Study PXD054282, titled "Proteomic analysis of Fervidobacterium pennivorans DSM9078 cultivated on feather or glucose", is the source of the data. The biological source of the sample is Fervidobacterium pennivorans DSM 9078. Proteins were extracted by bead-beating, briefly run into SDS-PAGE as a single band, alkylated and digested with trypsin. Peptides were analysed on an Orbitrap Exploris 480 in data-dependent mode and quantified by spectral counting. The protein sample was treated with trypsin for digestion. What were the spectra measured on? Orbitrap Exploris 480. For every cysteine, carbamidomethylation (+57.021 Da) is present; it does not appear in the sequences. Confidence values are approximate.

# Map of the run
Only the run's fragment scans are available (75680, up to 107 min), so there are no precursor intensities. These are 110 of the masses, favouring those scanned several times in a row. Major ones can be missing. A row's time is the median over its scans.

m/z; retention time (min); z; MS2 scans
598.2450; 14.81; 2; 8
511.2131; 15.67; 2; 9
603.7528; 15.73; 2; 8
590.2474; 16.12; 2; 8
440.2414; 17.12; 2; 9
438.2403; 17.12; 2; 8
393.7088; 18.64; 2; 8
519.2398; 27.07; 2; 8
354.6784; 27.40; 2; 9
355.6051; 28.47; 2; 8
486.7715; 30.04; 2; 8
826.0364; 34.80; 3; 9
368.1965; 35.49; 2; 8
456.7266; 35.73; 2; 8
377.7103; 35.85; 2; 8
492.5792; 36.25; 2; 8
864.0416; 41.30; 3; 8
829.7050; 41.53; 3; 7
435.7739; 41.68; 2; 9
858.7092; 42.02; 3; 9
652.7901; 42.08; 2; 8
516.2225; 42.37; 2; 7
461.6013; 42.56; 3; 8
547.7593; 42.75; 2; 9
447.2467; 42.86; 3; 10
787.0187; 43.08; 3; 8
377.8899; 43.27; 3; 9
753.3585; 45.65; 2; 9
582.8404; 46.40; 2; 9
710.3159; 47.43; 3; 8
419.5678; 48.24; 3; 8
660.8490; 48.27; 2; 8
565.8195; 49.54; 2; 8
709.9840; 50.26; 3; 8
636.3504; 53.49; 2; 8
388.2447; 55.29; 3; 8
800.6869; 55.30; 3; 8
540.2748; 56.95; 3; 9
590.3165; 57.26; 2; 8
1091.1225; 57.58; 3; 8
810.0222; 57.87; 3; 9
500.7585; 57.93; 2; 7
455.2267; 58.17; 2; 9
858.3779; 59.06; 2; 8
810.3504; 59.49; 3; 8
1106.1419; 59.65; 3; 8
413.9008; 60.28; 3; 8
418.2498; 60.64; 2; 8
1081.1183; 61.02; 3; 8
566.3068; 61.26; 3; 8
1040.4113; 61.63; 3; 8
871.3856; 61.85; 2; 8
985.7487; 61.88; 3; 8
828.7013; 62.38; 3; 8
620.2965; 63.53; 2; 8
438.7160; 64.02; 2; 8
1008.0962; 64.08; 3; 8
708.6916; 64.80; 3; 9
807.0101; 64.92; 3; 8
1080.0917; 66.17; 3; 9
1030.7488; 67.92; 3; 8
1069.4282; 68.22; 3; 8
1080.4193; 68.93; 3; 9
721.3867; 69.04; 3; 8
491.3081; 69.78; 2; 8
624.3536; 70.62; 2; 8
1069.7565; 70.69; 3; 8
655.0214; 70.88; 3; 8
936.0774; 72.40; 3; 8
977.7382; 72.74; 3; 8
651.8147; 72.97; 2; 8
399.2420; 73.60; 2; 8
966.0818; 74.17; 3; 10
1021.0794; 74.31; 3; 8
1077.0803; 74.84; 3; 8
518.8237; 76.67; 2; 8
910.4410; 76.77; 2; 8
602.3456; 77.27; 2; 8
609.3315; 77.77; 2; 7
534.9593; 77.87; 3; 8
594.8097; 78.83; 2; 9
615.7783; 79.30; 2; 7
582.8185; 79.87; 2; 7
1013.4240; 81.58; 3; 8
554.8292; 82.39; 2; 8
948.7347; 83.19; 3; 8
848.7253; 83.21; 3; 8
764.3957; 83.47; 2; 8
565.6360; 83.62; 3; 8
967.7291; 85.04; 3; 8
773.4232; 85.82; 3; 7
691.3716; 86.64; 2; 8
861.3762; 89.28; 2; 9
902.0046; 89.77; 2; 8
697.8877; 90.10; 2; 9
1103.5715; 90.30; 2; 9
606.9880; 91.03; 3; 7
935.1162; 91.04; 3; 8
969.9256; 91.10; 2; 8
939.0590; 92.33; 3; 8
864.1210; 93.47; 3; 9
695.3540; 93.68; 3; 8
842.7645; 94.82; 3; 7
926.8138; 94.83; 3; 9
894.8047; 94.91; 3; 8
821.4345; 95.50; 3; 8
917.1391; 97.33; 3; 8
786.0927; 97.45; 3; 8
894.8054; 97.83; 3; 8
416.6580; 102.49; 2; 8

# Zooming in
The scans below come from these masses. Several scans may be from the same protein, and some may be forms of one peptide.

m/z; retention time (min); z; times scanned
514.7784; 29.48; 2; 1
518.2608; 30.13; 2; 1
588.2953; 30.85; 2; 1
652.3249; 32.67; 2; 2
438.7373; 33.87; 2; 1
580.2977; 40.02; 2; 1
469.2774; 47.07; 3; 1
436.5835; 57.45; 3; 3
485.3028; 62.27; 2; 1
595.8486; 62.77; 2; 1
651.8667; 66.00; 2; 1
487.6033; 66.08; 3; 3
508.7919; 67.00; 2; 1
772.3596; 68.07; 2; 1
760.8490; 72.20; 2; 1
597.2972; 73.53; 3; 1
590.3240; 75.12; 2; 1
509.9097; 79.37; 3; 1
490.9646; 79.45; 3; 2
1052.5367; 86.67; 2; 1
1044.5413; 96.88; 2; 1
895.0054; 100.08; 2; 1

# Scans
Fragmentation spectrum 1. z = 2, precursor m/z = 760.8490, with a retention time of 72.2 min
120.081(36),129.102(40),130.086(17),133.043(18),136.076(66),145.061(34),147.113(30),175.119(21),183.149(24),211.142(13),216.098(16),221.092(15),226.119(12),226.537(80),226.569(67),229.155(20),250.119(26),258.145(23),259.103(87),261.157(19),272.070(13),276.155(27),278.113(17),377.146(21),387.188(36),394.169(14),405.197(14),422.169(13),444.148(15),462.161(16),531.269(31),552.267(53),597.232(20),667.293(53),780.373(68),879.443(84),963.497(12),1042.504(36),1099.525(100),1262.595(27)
Explained peaks: 147.113: y1+; 276.155: y2+; 405.197: y3+; 552.267: y4+; 667.293: y5+; 780.373: y6+; 879.443: y7+; 1042.504: y8+; 1099.525: y9+; 1262.595: y10+; 145.061: b2+; 259.103: b3+; 422.169: b4+; 129.102: y1-H2O+; 130.086: y1-NH3+; 258.145: y2-H2O+; 387.188: y3-H2O+; 462.161: b5-NH3+; 394.169: a4+; 221.092: int YG; 250.119: int NY-CO; 278.113: int NY; 120.081: imm(F); 136.076: imm(Y)
Proposed sequence: SGNYGYVLDFEEK
Estimated confidence: 99%
Protein: Uncharacterized protein (Ferpe_1037, H9UCA1)

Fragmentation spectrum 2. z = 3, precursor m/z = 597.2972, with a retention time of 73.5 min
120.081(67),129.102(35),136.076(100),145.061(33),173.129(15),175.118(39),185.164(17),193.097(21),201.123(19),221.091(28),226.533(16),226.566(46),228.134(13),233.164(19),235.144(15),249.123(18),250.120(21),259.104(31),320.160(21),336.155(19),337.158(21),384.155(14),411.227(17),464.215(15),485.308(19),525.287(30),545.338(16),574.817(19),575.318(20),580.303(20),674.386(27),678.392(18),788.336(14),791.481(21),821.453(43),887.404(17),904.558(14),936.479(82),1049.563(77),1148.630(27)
Compared with scan 1, the neutral mass is about 269.19 Da heavier. The peaks in common include scan 1's b2+ and b3+. Moved by the same mass: scan 1's y2+ to 545.338 (y4+ here), y3+ to 674.386 (y5+ here), y4+ to 821.453 (y6+ here), y5+ to 936.479 (y7+ here), y6+ to 1049.563 (y8+ here).
Explained peaks: 175.118: y1+; 545.338: y4+; 674.386: y5+; 821.453: y6+; 411.227: y6++; 936.479: y7+; 1049.563: y8+; 525.287: y8++; 1148.630: y9+; 574.817: y9++; 145.061: b2+; 259.104: b3+; 193.097: int YG-CO; 221.091: int YG; 320.160: int GYV; 384.155: int YGY; 120.081: imm(F); 136.076: imm(Y); 575.318: y9++ M+1
Proposed sequence: SGNYGYVLDFEEKIR
Estimated confidence: 99%
Protein: Uncharacterized protein (Ferpe_1037, H9UCA1)

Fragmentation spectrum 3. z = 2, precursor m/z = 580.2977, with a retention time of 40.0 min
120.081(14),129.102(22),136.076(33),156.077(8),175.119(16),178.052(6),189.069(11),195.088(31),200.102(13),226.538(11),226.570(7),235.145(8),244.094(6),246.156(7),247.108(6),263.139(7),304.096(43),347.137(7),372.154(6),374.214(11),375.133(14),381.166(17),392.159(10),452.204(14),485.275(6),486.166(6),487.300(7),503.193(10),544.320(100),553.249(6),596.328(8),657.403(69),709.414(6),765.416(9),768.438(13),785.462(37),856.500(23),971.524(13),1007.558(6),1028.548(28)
Explained peaks: 175.119: y1+; 246.156: y2+; 374.214: y3+; 487.300: y4+; 544.320: y5+; 657.403: y6+; 785.462: y7+; 856.500: y8+; 971.524: y9+; 1028.548: y10+; 189.069: b2+; 304.096: b3+; 375.133: b4+; 503.193: b5+; 768.438: y7-NH3+; 486.166: b5-NH3+; 347.137: a4+; 200.102: int AQ; 244.094: int GDA; 372.154: int GDAQ
Proposed sequence: MGDAQIGLQAR
Estimated confidence: 99%
Protein: Protein RecA (recA, H9UDW4)

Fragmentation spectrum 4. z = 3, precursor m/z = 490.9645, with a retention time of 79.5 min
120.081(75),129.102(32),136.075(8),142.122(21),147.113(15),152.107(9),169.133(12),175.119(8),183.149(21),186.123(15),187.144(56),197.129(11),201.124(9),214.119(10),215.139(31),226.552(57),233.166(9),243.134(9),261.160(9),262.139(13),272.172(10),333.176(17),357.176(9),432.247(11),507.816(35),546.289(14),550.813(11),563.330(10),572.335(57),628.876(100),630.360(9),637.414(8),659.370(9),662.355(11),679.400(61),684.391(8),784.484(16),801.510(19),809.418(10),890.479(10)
Explained peaks: 175.119: y1+; 272.172: y2+; 801.510: y6+; 507.816: y8++; 572.335: y9++; 628.876: y10++; 679.400: y11++; 215.139: b2+; 637.414: y5-NH3+; 784.484: y6-NH3+; 563.330: y9-H2O++; 197.129: b2-H2O+; 187.144: a2+; 186.123: int NV-CO; 214.119: int NV; 233.166: int FI-CO; 243.134: int LE; 261.160: int FI; 357.176: int LEN; 120.081: imm(F)
Proposed sequence: LTLENVFIIRPR
Estimated confidence: 99%
Protein: Uncharacterized protein (Ferpe_1037, H9UCA1)
Likely also present: TGLKDFFLNVADK (3+), giving 147.113: y1+; 262.139: y2+; 333.176: y3+; 432.247: y4+; 546.289: y5+; 659.370: y6+; 662.355: b6+; 809.418: b7+

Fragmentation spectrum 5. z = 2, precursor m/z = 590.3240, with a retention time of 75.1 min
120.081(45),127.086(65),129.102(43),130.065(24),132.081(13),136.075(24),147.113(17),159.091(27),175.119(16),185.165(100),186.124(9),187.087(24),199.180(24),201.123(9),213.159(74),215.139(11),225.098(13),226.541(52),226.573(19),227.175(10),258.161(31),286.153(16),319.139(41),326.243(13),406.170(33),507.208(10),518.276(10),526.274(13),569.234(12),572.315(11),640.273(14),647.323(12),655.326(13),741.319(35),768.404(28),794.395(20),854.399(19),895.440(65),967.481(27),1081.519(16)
Explained peaks: 319.139: y2+; 406.170: y3+; 569.234: y4+; 640.273: y5+; 741.319: y6+; 854.399: y7+; 967.481: y8+; 213.159: b2+; 326.243: b3+; 185.165: a2+; 136.075: imm(Y)
Proposed sequence: LVLLTAYSHY
Estimated confidence: 99%
Protein: Response regulator with CheY-like receiver, AAA-type ATPase, and DNA-binding domains (Ferpe_1792, H9UEA2)

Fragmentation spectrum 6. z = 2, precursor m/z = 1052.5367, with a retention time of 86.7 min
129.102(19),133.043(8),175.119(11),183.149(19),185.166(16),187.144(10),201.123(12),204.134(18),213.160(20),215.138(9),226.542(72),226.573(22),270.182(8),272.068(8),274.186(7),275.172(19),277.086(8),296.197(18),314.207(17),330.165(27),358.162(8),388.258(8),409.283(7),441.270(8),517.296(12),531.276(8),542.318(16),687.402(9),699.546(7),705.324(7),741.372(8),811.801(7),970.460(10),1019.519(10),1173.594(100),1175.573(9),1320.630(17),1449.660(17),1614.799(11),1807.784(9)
Explained peaks: 204.134: y2+; 275.172: y3+; 388.258: y4+; 517.296: y5+; 687.402: y7+; 1019.519: y10+; 1173.594: y12+; 1320.630: y13+; 1449.660: y14+; 213.160: b2+; 314.207: b3+; 542.318: b5+; 129.102: y1-H2O+; 296.197: b3-H2O+; 409.283: b4-H2O+; 185.166: a2+; 187.144: int TI-CO; 201.123: int VT; 215.138: int TI; 277.086: int EM[Oxidation]; 330.165: int TID; 358.162: int DIE
Proposed sequence: LVTIDIEM[Oxidation]PGSMNGLELAGK
Estimated confidence: 99%
Protein: Response regulator with CheY-like receiver, AAA-type ATPase, and DNA-binding domains (Ferpe_1792, H9UEA2)

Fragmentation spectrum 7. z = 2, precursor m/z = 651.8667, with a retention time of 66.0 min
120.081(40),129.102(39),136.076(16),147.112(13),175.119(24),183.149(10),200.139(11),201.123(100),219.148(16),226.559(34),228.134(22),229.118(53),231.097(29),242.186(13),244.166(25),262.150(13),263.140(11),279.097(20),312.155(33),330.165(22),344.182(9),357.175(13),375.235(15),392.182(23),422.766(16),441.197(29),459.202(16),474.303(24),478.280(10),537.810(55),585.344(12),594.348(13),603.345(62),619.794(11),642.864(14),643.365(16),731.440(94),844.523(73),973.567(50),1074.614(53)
Explained peaks: 175.119: y1+; 262.150: y2+; 375.235: y3+; 474.303: y4+; 603.345: y5+; 731.440: y6+; 844.523: y7+; 422.766: y7++; 973.567: y8+; 1074.614: y9+; 537.810: y9++; 594.348: y10++; 229.118: b2+; 330.165: b3+; 478.280: y8-H2O++; 312.155: b3-H2O+; 441.197: b4-H2O+; 201.123: a2+; 642.864: parent-H2O++; 231.097: int TE; 242.186: int LK; 344.182: int LTE; 643.365: parent-H2O++ M+1
Proposed sequence: DLTELKEVISR
Estimated confidence: 99%
Protein: Response regulator with CheY-like receiver, AAA-type ATPase, and DNA-binding domains (Ferpe_1792, H9UEA2)

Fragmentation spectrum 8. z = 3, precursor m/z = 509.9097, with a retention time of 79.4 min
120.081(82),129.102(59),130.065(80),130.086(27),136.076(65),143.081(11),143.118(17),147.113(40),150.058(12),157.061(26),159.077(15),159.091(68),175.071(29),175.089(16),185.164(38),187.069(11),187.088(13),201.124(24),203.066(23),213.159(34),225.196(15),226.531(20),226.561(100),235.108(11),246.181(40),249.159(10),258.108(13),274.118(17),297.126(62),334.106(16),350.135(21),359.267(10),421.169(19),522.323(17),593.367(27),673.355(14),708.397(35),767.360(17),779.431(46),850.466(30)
Explained peaks: 147.113: y1+; 246.181: y2+; 359.267: y3+; 522.323: y4+; 593.367: y5+; 708.397: y6+; 779.431: y7+; 850.466: y8+; 203.066: b2+; 334.106: b3+; 129.102: y1-H2O+; 130.086: y1-NH3+; 175.071: a2+; 258.108: int AAD; 350.135: int DAY; 421.169: int ADAY; 136.076: imm(Y); 159.091: imm(W)
Proposed sequence: SDMASWAADAYIVK
Estimated confidence: 99%
Protein: Response regulator with CheY-like receiver, AAA-type ATPase, and DNA-binding domains (Ferpe_1792, H9UEA2)

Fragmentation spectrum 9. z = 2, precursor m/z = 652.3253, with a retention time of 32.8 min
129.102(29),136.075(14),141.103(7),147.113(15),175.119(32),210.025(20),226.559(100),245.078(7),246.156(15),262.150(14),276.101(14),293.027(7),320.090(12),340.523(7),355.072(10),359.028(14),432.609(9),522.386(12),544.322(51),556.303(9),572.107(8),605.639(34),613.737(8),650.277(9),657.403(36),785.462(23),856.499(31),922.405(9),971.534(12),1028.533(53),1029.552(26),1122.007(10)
Relative to scan 3, the neutral mass is about 144.06 Da heavier. The peaks in common include scan 3's y1+, y2+, y5+, y6+, y7+, y8+ and y9+.
Explained peaks: 175.119: y1+; 246.156: y2+; 544.322: y5+; 657.403: y6+; 785.462: y7+; 856.499: y8+; 971.534: y9+; 276.101: b3+; 320.090: int M[Oxidation]GD
Proposed sequence: GAM[Oxidation]GDAQIGLQAR
Estimated confidence: 99%
Protein: Protein RecA (recA, H9UDW4)

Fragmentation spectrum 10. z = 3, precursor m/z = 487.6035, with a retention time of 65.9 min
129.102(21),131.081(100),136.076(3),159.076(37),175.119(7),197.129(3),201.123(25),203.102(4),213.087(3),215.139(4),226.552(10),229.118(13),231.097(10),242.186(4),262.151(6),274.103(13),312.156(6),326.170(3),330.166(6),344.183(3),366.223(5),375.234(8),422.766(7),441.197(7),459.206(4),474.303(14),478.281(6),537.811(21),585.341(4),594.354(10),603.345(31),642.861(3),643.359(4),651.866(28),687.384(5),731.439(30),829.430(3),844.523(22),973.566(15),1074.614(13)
Relative to scan 7, this peptide measures about 158.07 Da heavier. Shared peaks include scan 7's y5+, y6+, y7+, y7++, y8+, y9+, y9++ and y10++.
Explained peaks: 175.119: y1+; 262.151: y2+; 375.234: y3+; 474.303: y4+; 603.345: y5+; 731.439: y6+; 366.223: y6++; 844.523: y7+; 422.766: y7++; 973.566: y8+; 1074.614: y9+; 537.811: y9++; 594.354: y10++; 651.866: y11++; 687.384: y12++; 159.076: b2+; 274.103: b3+; 478.281: y8-H2O++; 642.861: y11-H2O++; 643.359: y11-NH3++; 131.081: a2+; 197.129: int LT-H2O; 201.123: int IS; 203.102: int TE-CO; 213.087: int TE-H2O; 215.139: int LT; 229.118: int DL; 231.097: int TE; 242.186: int LK; 312.156: int DLT-H2O; 326.170: int LTE-H2O; 330.166: int DLT; 344.183: int LTE; 459.206: int DLTE
Proposed sequence: SADLTELKEVISR
Estimated confidence: 99%
Protein: Response regulator with CheY-like receiver, AAA-type ATPase, and DNA-binding domains (Ferpe_1792, H9UEA2)

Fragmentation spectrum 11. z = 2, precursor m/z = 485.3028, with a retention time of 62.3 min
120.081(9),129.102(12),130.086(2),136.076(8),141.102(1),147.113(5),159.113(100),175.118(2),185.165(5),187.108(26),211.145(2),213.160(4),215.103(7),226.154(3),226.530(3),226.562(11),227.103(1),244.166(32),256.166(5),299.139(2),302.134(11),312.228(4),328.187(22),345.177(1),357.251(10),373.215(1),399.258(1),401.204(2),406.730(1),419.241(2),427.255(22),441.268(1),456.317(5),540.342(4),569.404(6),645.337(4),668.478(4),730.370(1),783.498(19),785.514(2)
Explained peaks: 147.113: y1+; 244.166: y2+; 357.251: y3+; 456.317: y4+; 569.404: y5+; 668.478: y6+; 783.498: y7+; 187.108: b2+; 302.134: b3+; 401.204: b4+; 129.102: y1-H2O+; 130.086: y1-NH3+; 226.154: y2-H2O+; 159.113: a2+; 185.165: int VI-CO; 211.145: int LP; 213.160: int VI; 215.103: int VD; 312.228: int VIV; 328.187: int DVI; 427.255: int VDVI
Proposed sequence: SVDVIVLPK
Estimated confidence: 99%
Protein: Uncharacterized protein (Ferpe_1037, H9UCA1)

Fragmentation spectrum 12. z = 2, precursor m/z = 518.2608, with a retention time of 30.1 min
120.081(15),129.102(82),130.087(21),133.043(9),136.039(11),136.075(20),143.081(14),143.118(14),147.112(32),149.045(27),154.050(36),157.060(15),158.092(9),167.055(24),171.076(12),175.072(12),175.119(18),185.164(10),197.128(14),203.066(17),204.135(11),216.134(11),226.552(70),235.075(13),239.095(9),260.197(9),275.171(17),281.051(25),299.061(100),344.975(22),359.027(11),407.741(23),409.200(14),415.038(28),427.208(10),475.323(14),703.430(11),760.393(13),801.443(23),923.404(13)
Explained peaks: 147.112: y1+; 204.135: y2+; 275.171: y3+; 801.443: y8+; 235.075: b2+; 129.102: y1-H2O+; 130.087: y1-NH3+; 171.076: b2-CH4SO+
Proposed sequence: SM[Oxidation]NGLELAGK
Estimated confidence: 75%
Other contenders: anything else (25%)
Protein: Response regulator with CheY-like receiver, AAA-type ATPase, and DNA-binding domains (Ferpe_1792, H9UEA2), if the peptide is right

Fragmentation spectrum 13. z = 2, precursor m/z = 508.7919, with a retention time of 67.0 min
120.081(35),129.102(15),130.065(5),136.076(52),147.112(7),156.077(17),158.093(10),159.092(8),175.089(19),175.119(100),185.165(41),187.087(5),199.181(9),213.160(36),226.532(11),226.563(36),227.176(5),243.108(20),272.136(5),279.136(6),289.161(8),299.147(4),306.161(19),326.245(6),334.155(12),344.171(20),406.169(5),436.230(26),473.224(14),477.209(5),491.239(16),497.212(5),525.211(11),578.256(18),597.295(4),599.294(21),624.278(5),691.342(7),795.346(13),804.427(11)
Compared with scan 5, the neutral mass is about 163.06 Da lighter. The peaks in common include scan 5's b2+ and b3+. Moved by the same mass: scan 5's y2+ to 156.077 (y1+ here), y3+ to 243.108 (y2+ here), y4+ to 406.169 (y3+ here), y5+ to 477.209 (y4+ here), y6+ to 578.256 (y5+ here).
Explained peaks: 156.077: y1+; 243.108: y2+; 406.169: y3+; 477.209: y4+; 578.256: y5+; 691.342: y6+; 804.427: y7+; 213.160: b2+; 326.245: b3+; 185.165: a2+; 136.076: imm(Y)
Proposed sequence: LVLLTAYSH
Estimated confidence: 99%
Protein: Response regulator with CheY-like receiver, AAA-type ATPase, and DNA-binding domains (Ferpe_1792, H9UEA2)

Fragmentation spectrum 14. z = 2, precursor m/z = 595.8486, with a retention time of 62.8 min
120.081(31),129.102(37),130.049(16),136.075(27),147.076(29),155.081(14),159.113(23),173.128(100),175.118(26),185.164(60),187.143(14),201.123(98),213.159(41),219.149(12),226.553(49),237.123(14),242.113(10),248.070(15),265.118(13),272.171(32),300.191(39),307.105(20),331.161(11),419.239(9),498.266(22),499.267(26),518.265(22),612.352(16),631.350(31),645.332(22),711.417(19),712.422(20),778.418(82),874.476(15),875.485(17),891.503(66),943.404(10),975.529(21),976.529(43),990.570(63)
Explained peaks: 175.118: y1+; 518.265: y4+; 631.350: y5+; 778.418: y6+; 891.503: y7+; 990.570: y8+; 201.123: b2+; 300.191: b3+; 874.476: y7-NH3+; 173.128: a2+; 185.164: int VI-CO; 213.159: int VI; 120.081: imm(F); 875.485: y7-NH3+ M+1
Proposed sequence: TVVIFINQTR
Estimated confidence: 99%
Protein: Protein RecA (recA, H9UDW4)

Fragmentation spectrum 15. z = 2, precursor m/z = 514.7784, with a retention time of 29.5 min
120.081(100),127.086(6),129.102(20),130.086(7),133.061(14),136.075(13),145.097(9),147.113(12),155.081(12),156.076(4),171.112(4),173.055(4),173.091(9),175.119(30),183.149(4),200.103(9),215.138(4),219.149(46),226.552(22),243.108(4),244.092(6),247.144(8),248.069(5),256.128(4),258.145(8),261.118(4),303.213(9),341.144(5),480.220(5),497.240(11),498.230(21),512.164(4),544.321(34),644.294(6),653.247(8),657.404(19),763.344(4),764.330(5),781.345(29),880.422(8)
Against scan 3, this peptide measures about 131.04 Da lighter. The peaks in common include scan 3's y1+, y5+ and y6+. Shifted by that mass: scan 3's b3+ to 173.055 (b2+ here), b4+ to 244.092 (b3+ here).
Explained peaks: 175.119: y1+; 544.321: y5+; 657.404: y6+; 173.055: b2+; 244.092: b3+
Proposed sequence: GDAQIGLQAR
Estimated confidence: 99%
Protein: Protein RecA (recA, H9UDW4)

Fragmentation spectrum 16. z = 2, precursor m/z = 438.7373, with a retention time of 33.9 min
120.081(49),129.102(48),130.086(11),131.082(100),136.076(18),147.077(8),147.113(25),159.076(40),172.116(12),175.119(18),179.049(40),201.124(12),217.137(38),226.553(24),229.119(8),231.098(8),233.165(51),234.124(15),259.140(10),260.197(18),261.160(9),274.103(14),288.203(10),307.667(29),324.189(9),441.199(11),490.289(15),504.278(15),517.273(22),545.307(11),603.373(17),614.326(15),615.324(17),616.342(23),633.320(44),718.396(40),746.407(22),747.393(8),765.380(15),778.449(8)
Against scan 10, this peptide measures about 584.33 Da lighter. Recurring here: that scan's b2+ and b3+. Shifted by that mass: that scan's y6+ to 147.113 (y1+ here), y7+ to 260.197 (y2+ here), y9+ to 490.289 (y4+ here).
Explained peaks: 147.113: y1+; 260.197: y2+; 490.289: y4+; 603.373: y5+; 718.396: y6+; 159.076: b2+; 274.103: b3+; 129.102: y1-H2O+; 130.086: y1-NH3+; 131.082: a2+
Proposed sequence: SADLTELK
Estimated confidence: 99%
Protein: Response regulator with CheY-like receiver, AAA-type ATPase, and DNA-binding domains (Ferpe_1792, H9UEA2)

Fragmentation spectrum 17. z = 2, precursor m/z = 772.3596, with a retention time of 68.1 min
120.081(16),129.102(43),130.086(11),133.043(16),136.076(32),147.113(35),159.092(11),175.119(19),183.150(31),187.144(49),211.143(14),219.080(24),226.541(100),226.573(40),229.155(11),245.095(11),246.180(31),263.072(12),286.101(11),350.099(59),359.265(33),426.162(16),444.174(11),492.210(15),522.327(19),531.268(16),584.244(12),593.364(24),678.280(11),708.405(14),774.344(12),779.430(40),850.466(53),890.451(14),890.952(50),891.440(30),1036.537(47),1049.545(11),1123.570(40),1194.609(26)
Compared with scan 8, this peptide measures about 16.00 Da heavier. The peaks in common include that scan's y1+, y2+, y3+, y4+, y5+, y7+ and y8+. Moved by the same mass: scan 8's b3+ to 350.099.
Explained peaks: 147.113: y1+; 246.180: y2+; 359.265: y3+; 522.327: y4+; 593.364: y5+; 779.430: y7+; 850.466: y8+; 1036.537: y9+; 1123.570: y10+; 1194.609: y11+; 350.099: b3+; 129.102: y1-H2O+; 130.086: y1-NH3+; 229.155: y2-NH3+; 286.101: b3-CH4SO+; 444.174: b5-CH4SO+; 219.080: int M[Oxidation]A; 136.076: imm(Y); 159.092: imm(W)
Proposed sequence: SDM[Oxidation]ASWAADAYIVK
Estimated confidence: 99%
Protein: Response regulator with CheY-like receiver, AAA-type ATPase, and DNA-binding domains (Ferpe_1792, H9UEA2)

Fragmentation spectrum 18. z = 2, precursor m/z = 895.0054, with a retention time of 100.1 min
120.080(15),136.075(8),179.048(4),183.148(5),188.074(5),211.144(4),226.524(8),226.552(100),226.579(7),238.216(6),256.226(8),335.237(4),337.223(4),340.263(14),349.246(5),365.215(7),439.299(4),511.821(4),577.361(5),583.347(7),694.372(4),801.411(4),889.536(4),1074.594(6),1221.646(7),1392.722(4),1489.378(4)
Explained peaks: no ion series assigned
Proposed sequence: no reliable match

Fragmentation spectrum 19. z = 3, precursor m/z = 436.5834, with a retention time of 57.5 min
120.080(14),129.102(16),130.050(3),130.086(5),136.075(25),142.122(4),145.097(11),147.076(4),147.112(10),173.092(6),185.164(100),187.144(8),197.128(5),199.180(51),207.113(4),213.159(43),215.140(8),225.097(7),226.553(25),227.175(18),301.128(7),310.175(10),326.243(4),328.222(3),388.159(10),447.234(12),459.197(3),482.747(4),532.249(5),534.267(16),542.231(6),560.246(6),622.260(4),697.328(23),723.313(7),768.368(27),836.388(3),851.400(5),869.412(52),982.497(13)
Relative to scan 5, this peptide measures about 128.09 Da heavier. The peaks in common include scan 5's b2+ and b3+. Shifted by that mass: that scan's y2+ to 447.234 (y3+ here), y3+ to 534.267 (y4+ here), y4+ to 697.328 (y5+ here), y5+ to 768.368 (y6+ here), y6+ to 869.412 (y7+ here).
Explained peaks: 147.112: y1+; 310.175: y2+; 447.234: y3+; 534.267: y4+; 697.328: y5+; 768.368: y6+; 869.412: y7+; 982.497: y8+; 213.159: b2+; 326.243: b3+; 129.102: y1-H2O+; 130.086: y1-NH3+; 147.076: y2-NH3++; 851.400: y7-H2O+; 482.747: y8-H2O++; 185.164: a2+; 145.097: int TA-CO; 173.092: int TA; 187.144: int LT-CO; 197.128: int LT-H2O; 199.180: int LL-CO; 215.140: int LT; 225.097: int SH; 227.175: int LL; 301.128: int HY; 328.222: int LLT; 388.159: int YSH; 459.197: int AYSH; 136.075: imm(Y)
Proposed sequence: LVLLTAYSHYK
Estimated confidence: 99%
Protein: Response regulator with CheY-like receiver, AAA-type ATPase, and DNA-binding domains (Ferpe_1792, H9UEA2)

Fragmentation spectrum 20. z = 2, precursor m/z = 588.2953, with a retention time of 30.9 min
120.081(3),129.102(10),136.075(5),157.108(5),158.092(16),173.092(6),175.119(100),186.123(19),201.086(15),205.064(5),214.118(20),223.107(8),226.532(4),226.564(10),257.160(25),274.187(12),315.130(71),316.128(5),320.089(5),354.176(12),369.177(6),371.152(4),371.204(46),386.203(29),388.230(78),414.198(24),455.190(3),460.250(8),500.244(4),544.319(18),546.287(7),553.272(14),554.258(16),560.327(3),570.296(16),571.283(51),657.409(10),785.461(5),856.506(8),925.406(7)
Compared with scan 3, the neutral mass is about 16.00 Da heavier. Recurring here: scan 3's y1+, y5+, y6+, y7+ and y8+. Shifted by that mass: scan 3's b2+ to 205.064, b3+ to 320.089.
Explained peaks: 175.119: y1+; 544.319: y5+; 657.409: y6+; 785.461: y7+; 856.506: y8+; 205.064: b2+; 320.089: b3+; 157.108: y1-H2O+; 158.092: y1-NH3+; 455.190: b5-CH4SO+; 315.130: int DAQ
Proposed sequence: M[Oxidation]GDAQIGLQAR
Estimated confidence: 99%
Protein: Protein RecA (recA, H9UDW4)

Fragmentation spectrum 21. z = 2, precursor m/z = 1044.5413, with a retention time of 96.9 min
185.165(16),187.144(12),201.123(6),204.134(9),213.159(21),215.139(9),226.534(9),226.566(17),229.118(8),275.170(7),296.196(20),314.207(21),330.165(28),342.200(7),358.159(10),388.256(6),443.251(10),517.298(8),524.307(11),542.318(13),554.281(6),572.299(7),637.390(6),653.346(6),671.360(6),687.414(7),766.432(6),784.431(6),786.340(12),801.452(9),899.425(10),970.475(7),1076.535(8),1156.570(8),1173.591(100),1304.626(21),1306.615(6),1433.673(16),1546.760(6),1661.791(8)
Relative to scan 6, this peptide measures about 15.99 Da lighter. The peaks in common include that scan's b3+, b5+, y2+, y3+, y4+, y5+, y7+ and y12+. Shifted by that mass: scan 6's y13+ to 1304.626, y14+ to 1433.673.
Explained peaks: 204.134: y2+; 275.170: y3+; 388.256: y4+; 517.298: y5+; 687.414: y7+; 801.452: y8+; 1076.535: y11+; 1173.591: y12+; 1304.626: y13+; 1433.673: y14+; 1546.760: y15+; 1661.791: y16+; 213.159: b2+; 314.207: b3+; 542.318: b5+; 784.431: b7+; 296.196: b3-H2O+; 524.307: b5-H2O+; 637.390: b6-H2O+; 766.432: b7-H2O+; 185.165: a2+; 187.144: int TI-CO; 201.123: int VT; 215.139: int TI; 229.118: int ID; 330.165: int TID; 342.200: int IDI; 358.159: int DIE; 443.251: int TIDI
Proposed sequence: LVTIDIEMPGSMNGLELAGK
Estimated confidence: 99%
Protein: Response regulator with CheY-like receiver, AAA-type ATPase, and DNA-binding domains (Ferpe_1792, H9UEA2)

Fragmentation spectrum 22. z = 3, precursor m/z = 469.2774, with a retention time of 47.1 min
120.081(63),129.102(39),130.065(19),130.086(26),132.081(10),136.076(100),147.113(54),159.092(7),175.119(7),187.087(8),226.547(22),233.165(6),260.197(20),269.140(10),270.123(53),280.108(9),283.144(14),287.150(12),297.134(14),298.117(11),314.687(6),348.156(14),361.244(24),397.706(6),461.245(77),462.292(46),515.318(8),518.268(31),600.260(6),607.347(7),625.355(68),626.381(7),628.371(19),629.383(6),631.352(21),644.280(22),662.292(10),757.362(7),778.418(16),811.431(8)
Relative to scan 14, this peptide measures about 215.13 Da heavier. Recurring here: that scan's y1+, y4+, y5+ and y6+. Moved by the same mass: that scan's b3+ to 515.318 (b5+ here).
Explained peaks: 175.119: y1+; 518.268: y4+; 631.352: y5+; 778.418: y6+; 159.092: b3++; 515.318: b5+; 607.347: b11-H2O++; 120.081: imm(F)
Proposed sequence: SKTVVIFINQTR
Estimated confidence: 99%
Protein: Protein RecA (recA, H9UDW4)
Likely also present: QWYTTIK (2+), giving 147.113: y1+; 260.197: y2+; 361.244: y3+; 462.292: y4+; 625.355: y5+; 811.431: y6+

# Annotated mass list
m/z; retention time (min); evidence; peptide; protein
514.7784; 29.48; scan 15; GDAQIGLQAR; recA
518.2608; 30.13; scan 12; SM[Oxidation]NGLELAGK (uncertain); Response regulator with CheY-like receiver, AAA-type ATPase, and DNA-binding domains (H9UEA2), if the peptide is right
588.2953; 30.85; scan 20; M[Oxidation]GDAQIGLQAR; recA
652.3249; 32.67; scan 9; GAM[Oxidation]GDAQIGLQAR; recA
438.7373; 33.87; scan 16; SADLTELK; Response regulator with CheY-like receiver, AAA-type ATPase, and DNA-binding domains (H9UEA2)
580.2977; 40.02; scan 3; MGDAQIGLQAR; recA
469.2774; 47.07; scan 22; SKTVVIFINQTR; recA
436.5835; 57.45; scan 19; LVLLTAYSHYK; Response regulator with CheY-like receiver, AAA-type ATPase, and DNA-binding domains (H9UEA2)
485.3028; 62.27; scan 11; SVDVIVLPK; Uncharacterized protein (H9UCA1)
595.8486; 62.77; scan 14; TVVIFINQTR; recA
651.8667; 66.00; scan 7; DLTELKEVISR; Response regulator with CheY-like receiver, AAA-type ATPase, and DNA-binding domains (H9UEA2)
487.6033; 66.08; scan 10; SADLTELKEVISR; Response regulator with CheY-like receiver, AAA-type ATPase, and DNA-binding domains (H9UEA2)
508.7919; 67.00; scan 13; LVLLTAYSH; Response regulator with CheY-like receiver, AAA-type ATPase, and DNA-binding domains (H9UEA2)
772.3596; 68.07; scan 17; SDM[Oxidation]ASWAADAYIVK; Response regulator with CheY-like receiver, AAA-type ATPase, and DNA-binding domains (H9UEA2)
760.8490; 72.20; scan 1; SGNYGYVLDFEEK; Uncharacterized protein (H9UCA1)
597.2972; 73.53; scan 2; SGNYGYVLDFEEKIR; Uncharacterized protein (H9UCA1)
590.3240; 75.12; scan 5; LVLLTAYSHY; Response regulator with CheY-like receiver, AAA-type ATPase, and DNA-binding domains (H9UEA2)
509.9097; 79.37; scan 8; SDMASWAADAYIVK; Response regulator with CheY-like receiver, AAA-type ATPase, and DNA-binding domains (H9UEA2)
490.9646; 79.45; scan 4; LTLENVFIIRPR; Uncharacterized protein (H9UCA1)
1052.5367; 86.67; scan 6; LVTIDIEM[Oxidation]PGSMNGLELAGK; Response regulator with CheY-like receiver, AAA-type ATPase, and DNA-binding domains (H9UEA2)
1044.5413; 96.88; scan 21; LVTIDIEMPGSMNGLELAGK; Response regulator with CheY-like receiver, AAA-type ATPase, and DNA-binding domains (H9UEA2)
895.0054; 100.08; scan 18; not assigned; -

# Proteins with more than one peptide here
- Scans 1, 2, 4 and 11: 4 peptides of Uncharacterized protein (Ferpe_1037, H9UCA1). These scans cover residues 144-152 and 314-340 of its 422 residues.
- Scans 3, 9, 14, 15, 20 and 22: 5 peptides of Protein RecA (recA, H9UDW4). These scans cover residues 158-170 and 186-197 of its 356 residues.
- Scans 5, 6, 7, 8, 10, 13, 16, 17, 19 and 21: 8 peptides of Response regulator with CheY-like receiver, AAA-type ATPase, and DNA-binding domains (Ferpe_1792, H9UEA2). These scans cover residues 49-68 and 78-115 of its 119 residues. Scan 12 may belong here too.